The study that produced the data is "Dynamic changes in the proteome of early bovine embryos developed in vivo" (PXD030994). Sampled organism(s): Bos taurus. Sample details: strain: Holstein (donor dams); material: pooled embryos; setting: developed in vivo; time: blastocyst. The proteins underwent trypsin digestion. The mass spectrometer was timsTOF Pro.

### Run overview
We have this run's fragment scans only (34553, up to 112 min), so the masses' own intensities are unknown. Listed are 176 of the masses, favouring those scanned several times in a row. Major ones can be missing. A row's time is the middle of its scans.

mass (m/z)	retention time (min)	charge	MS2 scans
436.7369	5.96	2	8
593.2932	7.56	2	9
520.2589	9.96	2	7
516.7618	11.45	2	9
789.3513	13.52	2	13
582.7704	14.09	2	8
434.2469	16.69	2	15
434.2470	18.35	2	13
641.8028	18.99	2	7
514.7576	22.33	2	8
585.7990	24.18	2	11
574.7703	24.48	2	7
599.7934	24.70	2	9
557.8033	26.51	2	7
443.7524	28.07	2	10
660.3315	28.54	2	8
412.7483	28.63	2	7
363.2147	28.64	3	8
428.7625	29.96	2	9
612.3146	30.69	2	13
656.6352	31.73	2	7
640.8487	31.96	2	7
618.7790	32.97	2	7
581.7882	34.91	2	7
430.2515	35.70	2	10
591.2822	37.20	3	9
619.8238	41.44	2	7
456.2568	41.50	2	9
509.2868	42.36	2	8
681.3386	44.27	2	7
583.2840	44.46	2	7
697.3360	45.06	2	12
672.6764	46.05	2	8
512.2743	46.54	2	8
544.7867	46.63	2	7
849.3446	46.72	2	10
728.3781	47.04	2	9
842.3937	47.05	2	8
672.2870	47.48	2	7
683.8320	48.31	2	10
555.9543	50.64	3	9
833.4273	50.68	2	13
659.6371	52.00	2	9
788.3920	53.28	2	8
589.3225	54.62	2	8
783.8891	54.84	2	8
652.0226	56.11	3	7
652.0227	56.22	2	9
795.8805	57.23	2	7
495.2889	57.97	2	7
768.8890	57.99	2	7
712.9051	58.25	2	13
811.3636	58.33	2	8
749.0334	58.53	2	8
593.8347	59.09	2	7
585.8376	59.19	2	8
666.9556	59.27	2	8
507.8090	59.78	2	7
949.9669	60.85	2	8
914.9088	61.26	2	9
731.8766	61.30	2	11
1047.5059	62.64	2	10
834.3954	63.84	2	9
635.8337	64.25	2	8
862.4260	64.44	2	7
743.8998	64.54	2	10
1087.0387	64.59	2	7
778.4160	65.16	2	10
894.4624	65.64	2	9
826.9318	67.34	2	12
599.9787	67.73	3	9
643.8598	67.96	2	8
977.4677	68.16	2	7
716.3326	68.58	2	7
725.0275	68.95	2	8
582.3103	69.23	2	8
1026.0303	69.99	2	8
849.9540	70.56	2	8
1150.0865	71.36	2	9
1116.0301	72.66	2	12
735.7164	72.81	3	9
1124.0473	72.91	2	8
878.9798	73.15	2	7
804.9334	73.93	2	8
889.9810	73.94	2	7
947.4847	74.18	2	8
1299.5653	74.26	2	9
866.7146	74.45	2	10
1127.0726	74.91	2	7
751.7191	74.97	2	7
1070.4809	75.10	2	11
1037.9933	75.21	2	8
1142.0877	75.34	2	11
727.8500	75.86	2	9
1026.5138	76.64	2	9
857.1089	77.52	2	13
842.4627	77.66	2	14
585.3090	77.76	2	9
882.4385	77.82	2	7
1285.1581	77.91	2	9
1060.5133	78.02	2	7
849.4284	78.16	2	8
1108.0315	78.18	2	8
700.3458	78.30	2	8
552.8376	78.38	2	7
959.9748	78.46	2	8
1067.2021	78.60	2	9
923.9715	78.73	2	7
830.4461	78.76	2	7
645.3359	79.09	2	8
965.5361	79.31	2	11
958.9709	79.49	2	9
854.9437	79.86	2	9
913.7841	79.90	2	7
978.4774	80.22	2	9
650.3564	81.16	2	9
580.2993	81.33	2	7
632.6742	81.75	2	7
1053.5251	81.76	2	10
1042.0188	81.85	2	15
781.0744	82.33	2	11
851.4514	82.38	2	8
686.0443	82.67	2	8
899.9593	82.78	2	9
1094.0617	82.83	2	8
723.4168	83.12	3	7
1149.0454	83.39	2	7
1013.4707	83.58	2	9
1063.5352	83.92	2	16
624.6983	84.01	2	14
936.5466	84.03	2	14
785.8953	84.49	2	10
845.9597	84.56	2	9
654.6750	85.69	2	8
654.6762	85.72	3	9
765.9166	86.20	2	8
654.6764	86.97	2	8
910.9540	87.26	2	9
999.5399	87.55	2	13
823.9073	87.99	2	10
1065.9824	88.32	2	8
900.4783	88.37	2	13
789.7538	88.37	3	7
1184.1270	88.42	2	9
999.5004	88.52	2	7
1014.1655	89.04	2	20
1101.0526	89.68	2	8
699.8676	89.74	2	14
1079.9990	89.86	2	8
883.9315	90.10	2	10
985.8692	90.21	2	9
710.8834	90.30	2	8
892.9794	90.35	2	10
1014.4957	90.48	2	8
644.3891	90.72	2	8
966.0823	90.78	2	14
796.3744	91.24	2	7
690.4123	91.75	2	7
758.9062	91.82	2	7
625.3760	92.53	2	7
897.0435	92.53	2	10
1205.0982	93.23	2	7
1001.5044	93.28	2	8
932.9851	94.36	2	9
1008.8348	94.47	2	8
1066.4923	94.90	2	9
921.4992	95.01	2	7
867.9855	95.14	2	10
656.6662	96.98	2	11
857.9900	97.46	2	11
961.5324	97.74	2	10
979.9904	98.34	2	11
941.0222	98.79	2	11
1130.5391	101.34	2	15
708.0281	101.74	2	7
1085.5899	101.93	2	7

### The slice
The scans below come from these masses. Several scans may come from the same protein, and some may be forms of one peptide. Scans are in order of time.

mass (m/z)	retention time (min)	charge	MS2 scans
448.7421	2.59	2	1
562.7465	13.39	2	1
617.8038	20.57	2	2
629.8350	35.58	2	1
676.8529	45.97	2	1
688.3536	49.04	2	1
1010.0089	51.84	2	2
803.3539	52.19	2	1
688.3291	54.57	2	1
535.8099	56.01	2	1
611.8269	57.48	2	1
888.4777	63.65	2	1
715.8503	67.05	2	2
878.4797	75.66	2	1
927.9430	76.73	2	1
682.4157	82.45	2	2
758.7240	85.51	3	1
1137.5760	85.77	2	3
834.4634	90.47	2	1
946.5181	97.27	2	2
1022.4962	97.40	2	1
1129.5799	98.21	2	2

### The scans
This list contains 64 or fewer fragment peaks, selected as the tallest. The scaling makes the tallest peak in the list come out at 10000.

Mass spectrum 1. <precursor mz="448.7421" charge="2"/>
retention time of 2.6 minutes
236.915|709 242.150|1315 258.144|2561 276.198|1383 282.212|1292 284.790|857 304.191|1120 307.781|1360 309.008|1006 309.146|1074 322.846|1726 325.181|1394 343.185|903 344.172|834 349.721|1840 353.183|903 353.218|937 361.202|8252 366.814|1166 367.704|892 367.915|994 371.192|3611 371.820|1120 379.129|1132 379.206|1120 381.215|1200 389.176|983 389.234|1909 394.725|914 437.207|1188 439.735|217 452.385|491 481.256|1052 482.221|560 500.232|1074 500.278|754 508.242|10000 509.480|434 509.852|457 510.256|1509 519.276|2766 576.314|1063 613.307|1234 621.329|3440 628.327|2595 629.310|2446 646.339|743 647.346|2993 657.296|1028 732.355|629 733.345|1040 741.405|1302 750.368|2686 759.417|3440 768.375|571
Interpreted peaks: 389.234 = y3 +LEK; 646.339 = y5 +QE; 759.417 = y6 +L; 379.206 = b3 +HLQ; 508.242 = b4 +E; 621.329 = b5 +L; 750.368 = b6 +E; 258.144 = y2-H2O; 628.327 = y5-H2O; 629.310 = y5-NH3; 741.405 = y6-H2O; 732.355 = b6-H2O; 733.345 = b6-NH3; 439.735 = p-H2O²⁺; 500.232 = int. QELE
Best match: HLQELEK
How sure: 0.98

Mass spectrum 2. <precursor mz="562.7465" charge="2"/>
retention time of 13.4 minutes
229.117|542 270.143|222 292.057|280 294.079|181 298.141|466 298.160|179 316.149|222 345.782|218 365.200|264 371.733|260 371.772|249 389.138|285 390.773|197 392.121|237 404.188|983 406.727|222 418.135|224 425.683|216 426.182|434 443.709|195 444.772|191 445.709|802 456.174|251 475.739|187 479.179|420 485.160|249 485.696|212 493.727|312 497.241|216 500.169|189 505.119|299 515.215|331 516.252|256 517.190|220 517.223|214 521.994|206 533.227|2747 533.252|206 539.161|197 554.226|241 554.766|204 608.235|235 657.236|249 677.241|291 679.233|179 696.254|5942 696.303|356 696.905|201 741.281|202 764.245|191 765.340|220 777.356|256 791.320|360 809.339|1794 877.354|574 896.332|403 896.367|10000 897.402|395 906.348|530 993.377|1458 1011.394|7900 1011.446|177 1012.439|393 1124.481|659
Interpreted peaks: 696.254 = y6; 809.339 = y7 +L; 896.367 = y8 +S; 229.117 = b2 +DL; 316.149 = b3 +S; 679.233 = y6-NH3; 791.320 = y7-H2O; 554.226 = p-NH3²⁺; 1124.481 = p
Best match: DLSLGM[+15.9949]DDSR
How sure: 0.85

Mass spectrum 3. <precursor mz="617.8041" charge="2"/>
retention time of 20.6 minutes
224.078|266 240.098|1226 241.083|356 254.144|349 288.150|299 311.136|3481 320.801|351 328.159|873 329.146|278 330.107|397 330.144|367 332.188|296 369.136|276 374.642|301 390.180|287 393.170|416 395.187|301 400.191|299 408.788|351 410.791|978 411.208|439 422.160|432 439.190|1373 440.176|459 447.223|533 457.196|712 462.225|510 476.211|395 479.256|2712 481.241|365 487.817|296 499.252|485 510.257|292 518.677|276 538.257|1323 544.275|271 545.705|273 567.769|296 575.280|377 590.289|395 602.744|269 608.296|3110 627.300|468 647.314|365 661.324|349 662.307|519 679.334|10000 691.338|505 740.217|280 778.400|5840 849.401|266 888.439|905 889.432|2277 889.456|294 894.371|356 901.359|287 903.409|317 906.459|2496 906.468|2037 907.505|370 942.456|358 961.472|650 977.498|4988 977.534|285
Interpreted peaks: 332.188 = y3 +QGK; 479.256 = y4 +F; 608.296 = y5 +E; 679.334 = y6 +A; 778.400 = y7 +V; 906.468 = y8 +Q; 977.498 = y9 +A; 329.146 = b3 +EQA; 457.196 = b4 +Q; 627.300 = b6 +VA; 903.409 = b8 +EF; 462.225 = y4-NH3; 590.289 = y5-H2O; 661.324 = y6-H2O; 662.307 = y6-NH3; 888.439 = y8-H2O; 889.432 = y8-NH3; 544.275 = y10-H2O²⁺; 240.098 = b2-H2O; 241.083 = b2-NH3; 311.136 = b3-H2O; 439.190 = b4-H2O; 440.176 = b4-NH3; 538.257 = b5-H2O; 328.159 = int. QAQ; 476.211 = int. AEFQ
Best match: EQAQVAEFQGK
How sure: 0.99

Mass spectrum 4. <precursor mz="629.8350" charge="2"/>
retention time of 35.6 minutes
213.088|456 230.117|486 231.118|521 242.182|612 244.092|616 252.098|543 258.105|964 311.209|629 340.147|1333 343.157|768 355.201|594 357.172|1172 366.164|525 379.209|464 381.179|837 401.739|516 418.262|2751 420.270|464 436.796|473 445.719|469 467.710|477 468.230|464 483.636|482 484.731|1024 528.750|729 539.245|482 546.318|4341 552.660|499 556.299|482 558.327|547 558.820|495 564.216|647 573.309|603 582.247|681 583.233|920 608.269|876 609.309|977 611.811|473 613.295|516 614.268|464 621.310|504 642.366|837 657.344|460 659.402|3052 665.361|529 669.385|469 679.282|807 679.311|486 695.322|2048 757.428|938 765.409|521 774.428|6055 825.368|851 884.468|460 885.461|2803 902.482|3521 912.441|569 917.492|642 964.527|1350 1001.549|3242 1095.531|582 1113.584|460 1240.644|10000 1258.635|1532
Interpreted peaks: 418.262 = y4; 546.318 = y5 +Q; 659.402 = y6 +L; 774.428 = y7 +D; 902.482 = y8 +Q; 1001.549 = y9 +V; 258.105 = b2 +QE; 357.172 = b3 +V; 912.441 = b8; 242.182 = y2-H2O; 379.209 = y7-NH3²⁺; 884.468 = y8-H2O; 885.461 = y8-NH3; 340.147 = b3-NH3; 582.247 = b5-H2O; 583.233 = b5-NH3; 695.322 = b6-H2O; 1095.531 = b10-NH3; 621.310 = p-NH3²⁺; 244.092 = int. QD; 343.157 = int. VQD
Best match: QEVQDLQASLK
How sure: 0.99

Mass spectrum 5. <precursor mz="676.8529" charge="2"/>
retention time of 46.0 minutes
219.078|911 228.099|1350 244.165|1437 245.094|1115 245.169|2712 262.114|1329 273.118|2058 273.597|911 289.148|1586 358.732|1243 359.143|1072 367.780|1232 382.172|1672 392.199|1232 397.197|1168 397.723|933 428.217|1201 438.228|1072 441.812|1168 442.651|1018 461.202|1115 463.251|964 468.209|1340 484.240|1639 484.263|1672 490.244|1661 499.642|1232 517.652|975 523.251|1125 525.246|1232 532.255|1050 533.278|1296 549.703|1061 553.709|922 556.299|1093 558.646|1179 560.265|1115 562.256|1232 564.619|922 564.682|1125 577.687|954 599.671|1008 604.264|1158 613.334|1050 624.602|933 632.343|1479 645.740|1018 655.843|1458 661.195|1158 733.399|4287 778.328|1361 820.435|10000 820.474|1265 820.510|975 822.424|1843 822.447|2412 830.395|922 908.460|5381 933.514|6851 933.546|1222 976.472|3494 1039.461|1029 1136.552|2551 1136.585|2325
Interpreted peaks: 244.165 = y2 +PK; 733.399 = y7; 820.435 = y8 +S; 933.514 = y9 +I; 273.118 = b3 +TGN; 533.278 = b5 +FI
Best match: TGNFISTSTSLPK
How sure: 0.90

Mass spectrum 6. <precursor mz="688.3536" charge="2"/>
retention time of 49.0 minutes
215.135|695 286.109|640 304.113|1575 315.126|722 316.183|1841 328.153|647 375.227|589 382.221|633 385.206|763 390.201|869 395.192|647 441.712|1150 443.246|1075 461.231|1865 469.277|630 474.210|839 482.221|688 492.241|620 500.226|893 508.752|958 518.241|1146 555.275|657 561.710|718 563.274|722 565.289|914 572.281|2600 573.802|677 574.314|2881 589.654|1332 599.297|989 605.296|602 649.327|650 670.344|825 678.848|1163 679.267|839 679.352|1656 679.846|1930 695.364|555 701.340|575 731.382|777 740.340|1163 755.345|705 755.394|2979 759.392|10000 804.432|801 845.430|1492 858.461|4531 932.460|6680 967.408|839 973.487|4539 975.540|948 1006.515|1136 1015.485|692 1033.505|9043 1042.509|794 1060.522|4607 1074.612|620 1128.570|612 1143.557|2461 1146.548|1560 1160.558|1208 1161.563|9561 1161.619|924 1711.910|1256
Interpreted peaks: 461.231 = y4; 574.314 = y5 +L; 759.392 = y7 +AN; 858.461 = y8 +V; 973.487 = y9 +D; 1060.522 = y10 +S; 1161.563 = y11 +T; 215.135 = b2 +TL; 316.183 = b3 +T; 518.241 = b5 +SD; 1042.509 = y10-H2O; 1143.557 = y11-H2O; 572.281 = y11-H2O²⁺; 385.206 = b4-H2O; 500.226 = b5-H2O; 599.297 = b6-H2O; 679.352 = p-H2O²⁺; 304.113 = int. TSD; 315.126 = int. ANE
Best match: TLTSDVANLANEK
How sure: 0.99
Probably co-isolated: DILTSNNIEVEK, charge 2, m/z 687.85; its peaks: 443.246 = b4; 731.382 = y6; 845.430 = y7; 932.460 = y8; 1033.505 = y9

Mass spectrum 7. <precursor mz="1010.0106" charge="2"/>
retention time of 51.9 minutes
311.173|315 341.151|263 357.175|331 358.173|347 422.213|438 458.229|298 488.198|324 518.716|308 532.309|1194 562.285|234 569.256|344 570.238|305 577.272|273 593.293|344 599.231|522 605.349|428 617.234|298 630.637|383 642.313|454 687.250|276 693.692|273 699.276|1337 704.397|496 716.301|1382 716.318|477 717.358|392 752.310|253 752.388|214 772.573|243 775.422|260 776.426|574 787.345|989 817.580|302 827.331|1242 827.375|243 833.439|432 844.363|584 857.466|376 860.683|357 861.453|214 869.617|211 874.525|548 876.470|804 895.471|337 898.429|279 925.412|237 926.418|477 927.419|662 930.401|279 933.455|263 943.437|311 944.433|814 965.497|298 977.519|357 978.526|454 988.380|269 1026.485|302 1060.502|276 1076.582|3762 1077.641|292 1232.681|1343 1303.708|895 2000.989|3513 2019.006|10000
Interpreted peaks: 532.309 = y5; 704.397 = y7 +TA; 775.422 = y8 +A; 876.470 = y9 +T; 977.519 = y10 +T; 1076.582 = y11 +V; 1232.681 = y13 +GV; 1303.708 = y14 +A; 357.175 = b3 +QVE; 458.229 = b4 +T; 716.318 = b6 +EE; 787.345 = b7 +A; 844.363 = b8 +G; 943.437 = b9 +V; 569.256 = b5-H2O; 570.238 = b5-NH3; 699.276 = b6-NH3; 827.331 = b8-NH3; 925.412 = b9-H2O; 926.418 = b9-NH3; 2019.006 = p
Best match: QVETEEAGVVTTATASANLK
How sure: 0.99

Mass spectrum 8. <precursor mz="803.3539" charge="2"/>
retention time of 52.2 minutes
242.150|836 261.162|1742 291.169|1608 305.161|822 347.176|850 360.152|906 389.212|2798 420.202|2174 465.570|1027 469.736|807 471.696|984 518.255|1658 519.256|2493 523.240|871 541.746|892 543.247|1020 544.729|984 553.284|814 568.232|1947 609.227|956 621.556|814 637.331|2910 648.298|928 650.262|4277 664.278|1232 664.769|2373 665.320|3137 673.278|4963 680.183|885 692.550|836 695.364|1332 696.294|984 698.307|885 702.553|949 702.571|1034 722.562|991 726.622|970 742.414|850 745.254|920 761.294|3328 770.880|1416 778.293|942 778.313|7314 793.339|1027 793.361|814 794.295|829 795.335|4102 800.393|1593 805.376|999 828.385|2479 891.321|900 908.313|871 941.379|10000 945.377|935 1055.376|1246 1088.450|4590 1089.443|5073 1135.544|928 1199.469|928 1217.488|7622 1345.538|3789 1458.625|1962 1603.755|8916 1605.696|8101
Interpreted peaks: 291.169 = y3 +SGK; 420.202 = y4 +E; 650.262 = y6 +DD; 778.313 = y7 +Q; 941.379 = y8 +Y; 1088.450 = y9 +F; 544.729 = y9²⁺; 1217.488 = y10 +E; 1345.538 = y11 +Q; 673.278 = y11²⁺; 1458.625 = y12 +L; 261.162 = b2 +FL; 389.212 = b3 +Q; 518.255 = b4 +E; 665.320 = b5 +F; 828.385 = b6 +Y; 761.294 = y7-NH3; 1199.469 = y10-H2O; 664.278 = y11-H2O²⁺; 664.769 = y11-NH3²⁺; 648.298 = b5-NH3; 637.331 = a5; 800.393 = a6; 1605.696 = p; 242.150 = int. LQ; 568.232 = int. QEFY
Best match: FLQEFYQDDESGK
How sure: 0.99

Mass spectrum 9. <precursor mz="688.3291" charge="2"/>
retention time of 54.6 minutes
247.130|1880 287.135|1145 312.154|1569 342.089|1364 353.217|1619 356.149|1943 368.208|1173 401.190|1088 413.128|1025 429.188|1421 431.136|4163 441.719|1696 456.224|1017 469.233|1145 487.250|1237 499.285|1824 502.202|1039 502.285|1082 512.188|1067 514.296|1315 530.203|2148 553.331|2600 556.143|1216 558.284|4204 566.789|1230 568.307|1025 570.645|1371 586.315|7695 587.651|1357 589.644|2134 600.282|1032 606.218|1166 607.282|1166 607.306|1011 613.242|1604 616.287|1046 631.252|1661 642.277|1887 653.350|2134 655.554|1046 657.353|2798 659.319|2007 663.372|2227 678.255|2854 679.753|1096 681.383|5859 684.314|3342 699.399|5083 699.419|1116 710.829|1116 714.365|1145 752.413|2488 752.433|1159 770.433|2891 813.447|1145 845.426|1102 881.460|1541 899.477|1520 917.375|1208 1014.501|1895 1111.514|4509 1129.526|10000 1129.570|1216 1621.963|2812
Interpreted peaks: 247.130 = y2 +VE; 606.218 = y5 +EDD; 499.285 = b5; 586.315 = b6 +S; 699.399 = b7 +L; 770.433 = b8 +A; 899.477 = b9 +E; 1014.501 = b10 +D; 1129.526 = b11 +D; 353.217 = b4-H2O; 568.307 = b6-H2O; 681.383 = b7-H2O; 752.433 = b8-H2O; 881.460 = b9-H2O; 1111.514 = b11-H2O; 287.135 = int. SAQ; 431.136 = int. AEDD
Best match: IVSAQSLAEDDVE
How sure: 0.99

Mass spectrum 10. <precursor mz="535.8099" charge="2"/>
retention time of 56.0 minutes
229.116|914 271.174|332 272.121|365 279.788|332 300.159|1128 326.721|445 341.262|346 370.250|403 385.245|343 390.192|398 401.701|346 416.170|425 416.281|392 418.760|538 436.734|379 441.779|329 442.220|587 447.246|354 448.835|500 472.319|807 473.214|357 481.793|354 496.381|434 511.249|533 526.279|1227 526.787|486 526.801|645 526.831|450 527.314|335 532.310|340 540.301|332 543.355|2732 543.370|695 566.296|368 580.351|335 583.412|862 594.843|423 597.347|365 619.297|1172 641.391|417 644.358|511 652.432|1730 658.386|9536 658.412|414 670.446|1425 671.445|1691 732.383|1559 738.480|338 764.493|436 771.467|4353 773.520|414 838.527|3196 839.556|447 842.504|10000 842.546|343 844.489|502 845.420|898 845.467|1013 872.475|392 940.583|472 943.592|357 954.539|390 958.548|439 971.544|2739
Interpreted peaks: 472.319 = y4; 543.355 = y5 +A; 658.386 = y6 +D; 771.467 = y7 +I; 842.504 = y8 +A; 971.544 = y9 +E; 229.116 = b2 +VE; 271.174 = y2-NH3; 526.801 = p-H2O²⁺
Best match: VEAIDAALLR
How sure: 0.99

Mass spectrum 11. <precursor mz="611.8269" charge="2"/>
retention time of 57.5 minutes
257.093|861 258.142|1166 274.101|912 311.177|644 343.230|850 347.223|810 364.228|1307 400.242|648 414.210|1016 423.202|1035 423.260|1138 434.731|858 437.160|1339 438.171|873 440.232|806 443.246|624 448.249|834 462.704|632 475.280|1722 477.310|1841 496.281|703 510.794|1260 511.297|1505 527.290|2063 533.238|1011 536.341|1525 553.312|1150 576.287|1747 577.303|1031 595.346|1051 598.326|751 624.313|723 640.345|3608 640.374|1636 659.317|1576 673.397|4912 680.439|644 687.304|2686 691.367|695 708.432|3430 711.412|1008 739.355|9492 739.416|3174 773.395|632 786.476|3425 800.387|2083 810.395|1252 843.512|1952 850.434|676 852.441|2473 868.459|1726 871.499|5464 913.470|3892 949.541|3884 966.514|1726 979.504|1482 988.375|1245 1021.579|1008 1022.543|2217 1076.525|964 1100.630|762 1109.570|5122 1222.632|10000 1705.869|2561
Interpreted peaks: 423.260 = y3 +LYK; 536.341 = y4 +L; 673.397 = y5 +H; 786.476 = y6 +L; 949.541 = y7 +Y; 475.280 = y7²⁺; 510.794 = y8²⁺ +A; 274.101 = b3 +DSA; 437.160 = b4 +Y; 687.304 = b6 +LH; 800.387 = b7 +L; 913.470 = b8 +L; 1076.525 = b9 +Y; 1222.632 = p; 414.210 = int. YLH; 527.290 = int. YLHL; 511.297 = y8²⁺ iso1
Best match: DSAYLHLLYK
How sure: 0.99

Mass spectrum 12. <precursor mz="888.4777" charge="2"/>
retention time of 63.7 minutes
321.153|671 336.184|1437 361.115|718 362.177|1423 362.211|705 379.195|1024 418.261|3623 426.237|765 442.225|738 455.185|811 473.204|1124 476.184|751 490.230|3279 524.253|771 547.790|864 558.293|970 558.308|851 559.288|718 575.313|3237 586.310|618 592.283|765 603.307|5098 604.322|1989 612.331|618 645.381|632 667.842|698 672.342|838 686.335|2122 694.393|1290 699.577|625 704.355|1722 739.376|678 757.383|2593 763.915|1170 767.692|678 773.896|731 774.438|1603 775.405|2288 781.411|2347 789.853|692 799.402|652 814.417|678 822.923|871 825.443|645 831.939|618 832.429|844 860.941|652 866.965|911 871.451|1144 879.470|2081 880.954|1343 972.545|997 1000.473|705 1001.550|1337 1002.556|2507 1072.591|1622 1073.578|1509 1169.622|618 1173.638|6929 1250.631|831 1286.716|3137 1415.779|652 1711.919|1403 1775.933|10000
Interpreted peaks: 418.261 = y4; 645.381 = y6 +NL; 774.438 = y7 +E; 1001.550 = y9 +LN; 1072.591 = y10 +A; 1173.638 = y11 +T; 1286.716 = y12 +I; 781.411 = y14²⁺ +M[+15.9949]Q; 831.939 = y15²⁺ +T; 362.177 = b3 +LTM[+15.9949]; 490.230 = b4 +Q; 603.307 = b5 +I; 704.355 = b6 +T; 775.405 = b7 +A; 822.923 = y15-H2O²⁺; 473.204 = b4-NH3; 686.335 = b6-H2O; 757.383 = b7-H2O; 871.451 = b8-NH3; 879.470 = p-H2O²⁺; 1775.933 = p
Best match: LTM[+15.9949]QITALNENLGTIK
How sure: 0.99

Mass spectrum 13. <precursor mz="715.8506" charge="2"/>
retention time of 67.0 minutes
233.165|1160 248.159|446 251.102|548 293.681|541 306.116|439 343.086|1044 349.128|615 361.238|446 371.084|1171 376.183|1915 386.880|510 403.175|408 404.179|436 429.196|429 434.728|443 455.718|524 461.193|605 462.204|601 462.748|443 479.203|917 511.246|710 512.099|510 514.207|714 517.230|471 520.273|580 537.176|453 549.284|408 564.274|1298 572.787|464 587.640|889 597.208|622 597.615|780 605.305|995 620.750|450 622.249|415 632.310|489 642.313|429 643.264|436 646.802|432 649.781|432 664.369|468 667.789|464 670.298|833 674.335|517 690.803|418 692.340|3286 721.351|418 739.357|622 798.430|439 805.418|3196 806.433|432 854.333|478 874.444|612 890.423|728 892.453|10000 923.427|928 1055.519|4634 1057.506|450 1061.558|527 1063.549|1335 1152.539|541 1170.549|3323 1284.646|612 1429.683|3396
Interpreted peaks: 248.159 = y2 +TK; 361.238 = y3 +I; 605.305 = y5 +DE; 692.340 = y6 +S; 805.418 = y7 +I; 892.453 = y8 +S; 1055.519 = y9 +Y; 1170.549 = y10 +D; 642.313 = y11²⁺ +L; 376.183 = b3 +FLD; 739.357 = b6 +YSI; 674.335 = y6-H2O; 874.444 = y8-H2O; 1152.539 = y10-H2O; 721.351 = b6-H2O; 923.427 = b8-H2O; 233.165 = a2; 251.102 = int. YS; 403.175 = int. SISD
Best match: FLDYSISDEITK
How sure: 0.99

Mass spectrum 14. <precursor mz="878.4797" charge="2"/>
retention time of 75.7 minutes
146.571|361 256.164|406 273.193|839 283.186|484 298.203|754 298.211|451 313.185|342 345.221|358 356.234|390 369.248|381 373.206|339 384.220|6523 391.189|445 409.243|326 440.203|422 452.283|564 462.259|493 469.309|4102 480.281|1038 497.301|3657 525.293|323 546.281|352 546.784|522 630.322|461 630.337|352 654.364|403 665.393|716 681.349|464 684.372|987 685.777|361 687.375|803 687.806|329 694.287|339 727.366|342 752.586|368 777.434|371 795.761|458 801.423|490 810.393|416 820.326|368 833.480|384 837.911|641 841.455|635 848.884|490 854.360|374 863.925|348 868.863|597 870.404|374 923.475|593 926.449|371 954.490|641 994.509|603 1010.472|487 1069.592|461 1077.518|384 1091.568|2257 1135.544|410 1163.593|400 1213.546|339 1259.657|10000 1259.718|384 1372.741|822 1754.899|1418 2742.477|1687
Interpreted peaks: 681.349 = y5; 810.393 = y6 +E; 923.475 = y7 +L; 994.509 = y8 +A; 1091.568 = y9 +P; 546.281 = y9²⁺; 1259.657 = y11 +PA; 630.337 = y11²⁺; 1372.741 = y12 +L; 256.164 = b3 +AIA; 384.220 = b4 +Q; 497.301 = b5 +L; 665.393 = b7 +PA; 833.480 = b9 +PA; 480.281 = b5-NH3; 469.309 = a5; 313.185 = int. IAQ
Best match: AIAQLPAPALEYETLR
How sure: 0.99

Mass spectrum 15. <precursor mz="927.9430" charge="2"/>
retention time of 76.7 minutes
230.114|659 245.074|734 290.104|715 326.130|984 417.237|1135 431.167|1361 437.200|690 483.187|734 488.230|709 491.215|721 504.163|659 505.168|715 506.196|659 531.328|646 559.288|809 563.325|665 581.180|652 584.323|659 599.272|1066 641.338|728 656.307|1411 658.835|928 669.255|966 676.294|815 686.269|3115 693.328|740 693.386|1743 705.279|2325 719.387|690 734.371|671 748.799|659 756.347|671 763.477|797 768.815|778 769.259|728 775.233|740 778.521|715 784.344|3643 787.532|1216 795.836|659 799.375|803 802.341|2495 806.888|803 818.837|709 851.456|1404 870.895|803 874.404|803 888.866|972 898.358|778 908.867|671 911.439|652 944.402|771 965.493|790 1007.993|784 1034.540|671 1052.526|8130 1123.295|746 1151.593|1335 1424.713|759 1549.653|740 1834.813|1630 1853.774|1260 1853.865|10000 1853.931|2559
Interpreted peaks: 417.237 = y3 +ELR; 693.386 = y5 +YL; 851.456 = y7 +GT; 965.493 = y8 +N; 1052.526 = y9 +S; 1151.593 = y10 +V; 1424.713 = y12 +SW; 686.269 = b6-H2O; 1549.653 = b14-H2O
Best match: SIDDSWVSNGTYLELR
How sure: 0.90

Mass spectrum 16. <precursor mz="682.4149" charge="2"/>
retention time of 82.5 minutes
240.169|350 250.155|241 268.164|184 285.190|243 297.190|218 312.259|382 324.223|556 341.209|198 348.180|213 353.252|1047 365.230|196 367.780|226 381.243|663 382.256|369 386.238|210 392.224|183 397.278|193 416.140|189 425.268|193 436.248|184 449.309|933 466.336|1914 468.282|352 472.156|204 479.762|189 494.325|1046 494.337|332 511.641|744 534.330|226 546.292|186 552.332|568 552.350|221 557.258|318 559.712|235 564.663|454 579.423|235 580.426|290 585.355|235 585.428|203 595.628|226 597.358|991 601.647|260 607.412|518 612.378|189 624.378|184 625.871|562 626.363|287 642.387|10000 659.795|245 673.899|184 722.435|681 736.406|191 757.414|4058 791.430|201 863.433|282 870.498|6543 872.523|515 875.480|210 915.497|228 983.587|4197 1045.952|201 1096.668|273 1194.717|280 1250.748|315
Interpreted peaks: 642.387 = y6; 757.414 = y7 +D; 870.498 = y8 +L; 983.587 = y9 +L; 1096.668 = y10 +L; 597.358 = y11²⁺ +P; 1250.748 = y12 +G; 625.871 = y12²⁺; 268.164 = b3 +LGP; 381.243 = b4 +L; 494.337 = b5 +L; 607.412 = b6 +L; 722.435 = b7 +D; 624.378 = y6-H2O; 250.155 = b3-H2O; 240.169 = a3; 353.252 = a4; 466.336 = a5; 673.899 = p-NH3²⁺; 324.223 = int. PLL; 468.282 = int. PSLAV; 552.332 = int. PLLLD
Best match: LGPLLLDPSLAVR
How sure: 0.99

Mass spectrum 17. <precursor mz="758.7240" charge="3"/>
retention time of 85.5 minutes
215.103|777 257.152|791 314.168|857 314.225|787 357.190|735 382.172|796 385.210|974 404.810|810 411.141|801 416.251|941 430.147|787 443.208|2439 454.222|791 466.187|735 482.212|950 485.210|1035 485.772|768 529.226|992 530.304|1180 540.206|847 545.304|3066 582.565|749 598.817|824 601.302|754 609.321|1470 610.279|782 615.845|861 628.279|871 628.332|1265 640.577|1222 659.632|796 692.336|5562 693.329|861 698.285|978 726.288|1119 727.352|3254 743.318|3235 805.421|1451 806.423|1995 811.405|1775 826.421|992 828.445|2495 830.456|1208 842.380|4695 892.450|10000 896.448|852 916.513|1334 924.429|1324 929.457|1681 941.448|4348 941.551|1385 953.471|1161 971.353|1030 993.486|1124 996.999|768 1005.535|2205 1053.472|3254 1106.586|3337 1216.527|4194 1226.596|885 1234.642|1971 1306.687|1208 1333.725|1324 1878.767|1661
Interpreted peaks: 545.304 = y4; 692.336 = y5 +M[+15.9949]; 805.421 = y6 +L; 892.450 = y7 +S; 1005.535 = y8 +L; 1106.586 = y9 +T; 1234.642 = y10 +Q; 1333.725 = y11 +V; 215.103 = b2 +DV; 314.168 = b3 +V; 443.208 = b4 +E; 743.318 = b7 +NGE; 842.380 = b8 +V; 941.448 = b9 +V; 609.321 = y10-NH3²⁺; 726.288 = b7-NH3; 924.429 = b9-NH3; 385.210 = int. GEVV
Best match: DVVENGEVVVQTLSLM[+15.9949]EQLR
How sure: 0.99

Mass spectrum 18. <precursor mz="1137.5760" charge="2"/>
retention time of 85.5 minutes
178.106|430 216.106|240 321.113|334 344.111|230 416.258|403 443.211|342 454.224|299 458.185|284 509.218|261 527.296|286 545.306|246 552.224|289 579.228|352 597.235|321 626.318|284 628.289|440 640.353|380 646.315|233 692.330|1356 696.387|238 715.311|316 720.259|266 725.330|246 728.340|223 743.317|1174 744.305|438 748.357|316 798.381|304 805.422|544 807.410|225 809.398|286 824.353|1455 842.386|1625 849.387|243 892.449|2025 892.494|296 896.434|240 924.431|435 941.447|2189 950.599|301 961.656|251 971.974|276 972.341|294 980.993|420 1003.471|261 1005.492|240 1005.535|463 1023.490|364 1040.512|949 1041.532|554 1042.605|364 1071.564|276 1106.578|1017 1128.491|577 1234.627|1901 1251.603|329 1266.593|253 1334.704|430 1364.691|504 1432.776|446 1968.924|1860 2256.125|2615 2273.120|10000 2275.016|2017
The same neutral mass as scan 17, at another charge and at about the same time. Shared peaks include that scan's b9, y4, y5, y6, y7, y8, y9 and y10.
Interpreted peaks: 416.258 = y3 +QLR; 545.306 = y4 +E; 692.330 = y5 +M[+15.9949]; 805.422 = y6 +L; 892.449 = y7 +S; 1005.535 = y8 +L; 1106.578 = y9 +T; 1234.627 = y10 +Q; 1432.776 = y12 +VV; 980.993 = y17²⁺; 443.211 = b4; 743.317 = b7 +NGE; 842.386 = b8 +V; 941.447 = b9 +V; 1040.512 = b10 +V; 527.296 = y4-H2O; 971.974 = y17-H2O²⁺; 1071.564 = y19-NH3²⁺; 597.235 = b6-NH3; 924.431 = b9-NH3; 1023.490 = b10-NH3; 1251.603 = b12-H2O; 1364.691 = b13-H2O; 1968.924 = b18-H2O
Best match: DVVENGEVVVQTLSLM[+15.9949]EQLR
How sure: 0.99

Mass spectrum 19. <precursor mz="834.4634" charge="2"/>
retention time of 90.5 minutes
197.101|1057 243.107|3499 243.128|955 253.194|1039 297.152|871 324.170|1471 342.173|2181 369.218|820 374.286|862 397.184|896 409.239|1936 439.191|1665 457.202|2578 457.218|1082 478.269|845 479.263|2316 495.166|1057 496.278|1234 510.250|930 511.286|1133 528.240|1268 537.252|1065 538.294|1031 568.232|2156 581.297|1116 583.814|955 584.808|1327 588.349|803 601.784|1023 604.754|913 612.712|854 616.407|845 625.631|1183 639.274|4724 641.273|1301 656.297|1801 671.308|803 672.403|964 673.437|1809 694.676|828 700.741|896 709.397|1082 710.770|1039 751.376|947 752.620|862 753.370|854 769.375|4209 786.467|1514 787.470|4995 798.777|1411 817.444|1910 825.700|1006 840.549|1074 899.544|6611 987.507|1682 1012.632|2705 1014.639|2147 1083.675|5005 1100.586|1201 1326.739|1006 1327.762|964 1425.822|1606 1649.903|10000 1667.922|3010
Interpreted peaks: 786.467 = y7; 899.544 = y8 +L; 1012.632 = y9 +L; 1083.675 = y10 +A; 1326.739 = y12 +DQ; 1425.822 = y13 +V; 243.107 = b2 +QN; 342.173 = b3 +V; 457.202 = b4 +D; 656.297 = b6 +QA; 769.375 = b7 +L; 324.170 = b3-H2O; 439.191 = b4-H2O; 568.232 = b5-NH3; 639.274 = b6-NH3; 751.376 = b7-H2O; 1667.922 = p
Best match: QNVDQALLNGLELLK
How sure: 0.99

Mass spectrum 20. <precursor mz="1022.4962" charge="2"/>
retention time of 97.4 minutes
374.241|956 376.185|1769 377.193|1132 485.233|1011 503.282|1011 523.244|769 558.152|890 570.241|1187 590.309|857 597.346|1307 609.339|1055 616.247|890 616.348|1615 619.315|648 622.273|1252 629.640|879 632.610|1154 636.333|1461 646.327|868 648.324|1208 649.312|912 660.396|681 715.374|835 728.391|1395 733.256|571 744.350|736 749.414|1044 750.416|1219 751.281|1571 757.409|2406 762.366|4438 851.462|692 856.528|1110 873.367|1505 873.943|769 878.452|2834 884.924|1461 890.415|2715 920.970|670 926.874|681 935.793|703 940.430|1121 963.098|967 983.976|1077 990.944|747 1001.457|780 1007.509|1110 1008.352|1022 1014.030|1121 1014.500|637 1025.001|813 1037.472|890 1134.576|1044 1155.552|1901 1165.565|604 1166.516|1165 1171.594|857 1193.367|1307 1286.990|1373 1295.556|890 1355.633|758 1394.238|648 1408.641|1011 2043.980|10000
Interpreted peaks: 648.324 = y6; 762.366 = y7 +N; 890.415 = y8 +Q; 1037.472 = y9 +F; 1166.516 = y10 +E; 1295.556 = y11 +E; 1408.641 = y12 +L; 374.241 = b3 +LFL; 636.333 = b5 +DF; 749.414 = b6 +L; 878.452 = b7 +E; 1007.509 = b8 +E; 744.350 = y7-H2O; 2043.980 = p; 376.185 = int. FLD
Best match: LFLDFLEEFQNSDGEIK
How sure: 0.99

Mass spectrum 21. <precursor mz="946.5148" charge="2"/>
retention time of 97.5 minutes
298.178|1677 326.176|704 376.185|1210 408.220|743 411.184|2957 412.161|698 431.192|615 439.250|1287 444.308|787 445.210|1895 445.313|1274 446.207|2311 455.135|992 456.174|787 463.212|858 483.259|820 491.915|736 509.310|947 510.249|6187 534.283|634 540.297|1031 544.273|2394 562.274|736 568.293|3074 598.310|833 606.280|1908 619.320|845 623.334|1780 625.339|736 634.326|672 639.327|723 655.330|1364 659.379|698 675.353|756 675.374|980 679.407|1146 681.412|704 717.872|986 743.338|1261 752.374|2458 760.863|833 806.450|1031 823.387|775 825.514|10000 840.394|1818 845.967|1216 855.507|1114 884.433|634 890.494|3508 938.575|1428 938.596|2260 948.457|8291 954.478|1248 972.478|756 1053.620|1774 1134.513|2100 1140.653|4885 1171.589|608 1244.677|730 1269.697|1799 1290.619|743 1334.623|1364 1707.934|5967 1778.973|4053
Interpreted peaks: 825.514 = y8; 938.596 = y9 +L; 1053.620 = y10 +D; 1140.653 = y11 +S; 1269.697 = y12 +E; 1707.934 = y16; 1778.973 = y17 +A; 411.184 = b4; 510.249 = b5 +V; 623.334 = b6 +L; 752.374 = b7 +E; 845.967 = y16-NH3²⁺; 439.250 = int. PEVL; 568.293 = int. PEVLE
Best match: [+42.0106]-AAPEVLESDLPNAVALLK
How sure: 0.99

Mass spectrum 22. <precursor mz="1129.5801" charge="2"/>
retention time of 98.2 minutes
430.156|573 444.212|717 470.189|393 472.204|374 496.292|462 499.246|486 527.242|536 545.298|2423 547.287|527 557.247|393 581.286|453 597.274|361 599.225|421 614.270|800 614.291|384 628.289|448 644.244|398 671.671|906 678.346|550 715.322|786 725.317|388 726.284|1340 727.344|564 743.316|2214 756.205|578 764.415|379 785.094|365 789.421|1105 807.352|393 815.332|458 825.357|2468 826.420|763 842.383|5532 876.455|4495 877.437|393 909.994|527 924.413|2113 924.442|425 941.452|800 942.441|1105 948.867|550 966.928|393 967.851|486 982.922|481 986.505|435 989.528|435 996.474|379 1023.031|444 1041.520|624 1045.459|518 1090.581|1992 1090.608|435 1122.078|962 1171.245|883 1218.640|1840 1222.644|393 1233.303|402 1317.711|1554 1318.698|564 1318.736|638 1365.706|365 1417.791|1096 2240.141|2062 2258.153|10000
Against scan 18, the neutral mass is about 15.99 Da lighter. The peaks in common include scan 18's b7, b8, b9 and y4. Moved by the same mass: scan 18's y6 to 789.421, y7 to 876.455, y8 to 989.528, y9 to 1090.581, y10 to 1218.640.
Interpreted peaks: 545.298 = y4; 789.421 = y6 +LM; 876.455 = y7 +S; 989.528 = y8 +L; 1090.581 = y9 +T; 1218.640 = y10 +Q; 1317.711 = y11 +V; 557.247 = b5; 614.270 = b6 +G; 743.316 = b7 +E; 842.383 = b8 +V; 941.452 = b9 +V; 725.317 = b7-H2O; 726.284 = b7-NH3; 825.357 = b8-NH3; 924.413 = b9-NH3; 715.322 = a7; 2258.153 = p; 430.156 = int. ENGE
Best match: DVVENGEVVVQTLSLMEQLR
How sure: 0.99

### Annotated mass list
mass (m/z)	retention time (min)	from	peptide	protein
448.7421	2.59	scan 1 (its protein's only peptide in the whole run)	HLQELEK	APOF (rests on one peptide)
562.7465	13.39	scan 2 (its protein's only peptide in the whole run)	DLSLGM[+15.9949]DDSR	CDK13 (rests on one peptide)
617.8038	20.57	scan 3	EQAQVAEFQGK	bst-2A1
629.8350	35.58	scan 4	QEVQDLQASLK	EEA1
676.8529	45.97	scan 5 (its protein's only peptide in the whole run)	TGNFISTSTSLPK	UTP18 (rests on one peptide)
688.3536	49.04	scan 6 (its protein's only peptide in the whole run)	TLTSDVANLANEK	ROCK2 (rests on one peptide)
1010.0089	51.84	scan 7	QVETEEAGVVTTATASANLK	PSIP1
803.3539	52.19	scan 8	FLQEFYQDDESGK	MCM7
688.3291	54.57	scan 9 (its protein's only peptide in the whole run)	IVSAQSLAEDDVE	TOMM20 (rests on one peptide)
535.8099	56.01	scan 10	VEAIDAALLR	DST
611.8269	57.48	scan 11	DSAYLHLLYK	NUP214
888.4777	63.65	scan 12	LTM[+15.9949]QITALNENLGTIK	EEA1
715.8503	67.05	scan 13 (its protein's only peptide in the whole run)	FLDYSISDEITK	MCMBP (rests on one peptide)
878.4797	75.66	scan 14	AIAQLPAPALEYETLR	DST
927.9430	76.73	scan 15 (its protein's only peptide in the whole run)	SIDDSWVSNGTYLELR	OSBPL3 (rests on one peptide)
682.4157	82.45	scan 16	LGPLLLDPSLAVR	HEATR3
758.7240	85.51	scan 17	DVVENGEVVVQTLSLM[+15.9949]EQLR	QARS1
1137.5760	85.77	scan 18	DVVENGEVVVQTLSLM[+15.9949]EQLR	QARS1
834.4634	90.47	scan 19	QNVDQALLNGLELLK	DST
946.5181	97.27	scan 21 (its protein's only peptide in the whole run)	[+42.0106]-AAPEVLESDLPNAVALLK	NGDN (rests on one peptide)
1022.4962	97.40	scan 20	LFLDFLEEFQNSDGEIK	MCM6
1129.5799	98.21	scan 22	DVVENGEVVVQTLSLMEQLR	QARS1

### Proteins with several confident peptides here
- Scans 4 and 12: 2 peptides of Early endosome antigen 1 (EEA1, A0AAA9T7M1). These scans cover residues 145-155 and 1294-1309 of its 1466 residues.
- Scans 10, 14 and 19: 3 peptides of Dystonin (DST, A0AAA9SCC2). These scans cover residues 5747-5761, 5902-5911 and 6041-6056 of its 7665 residues.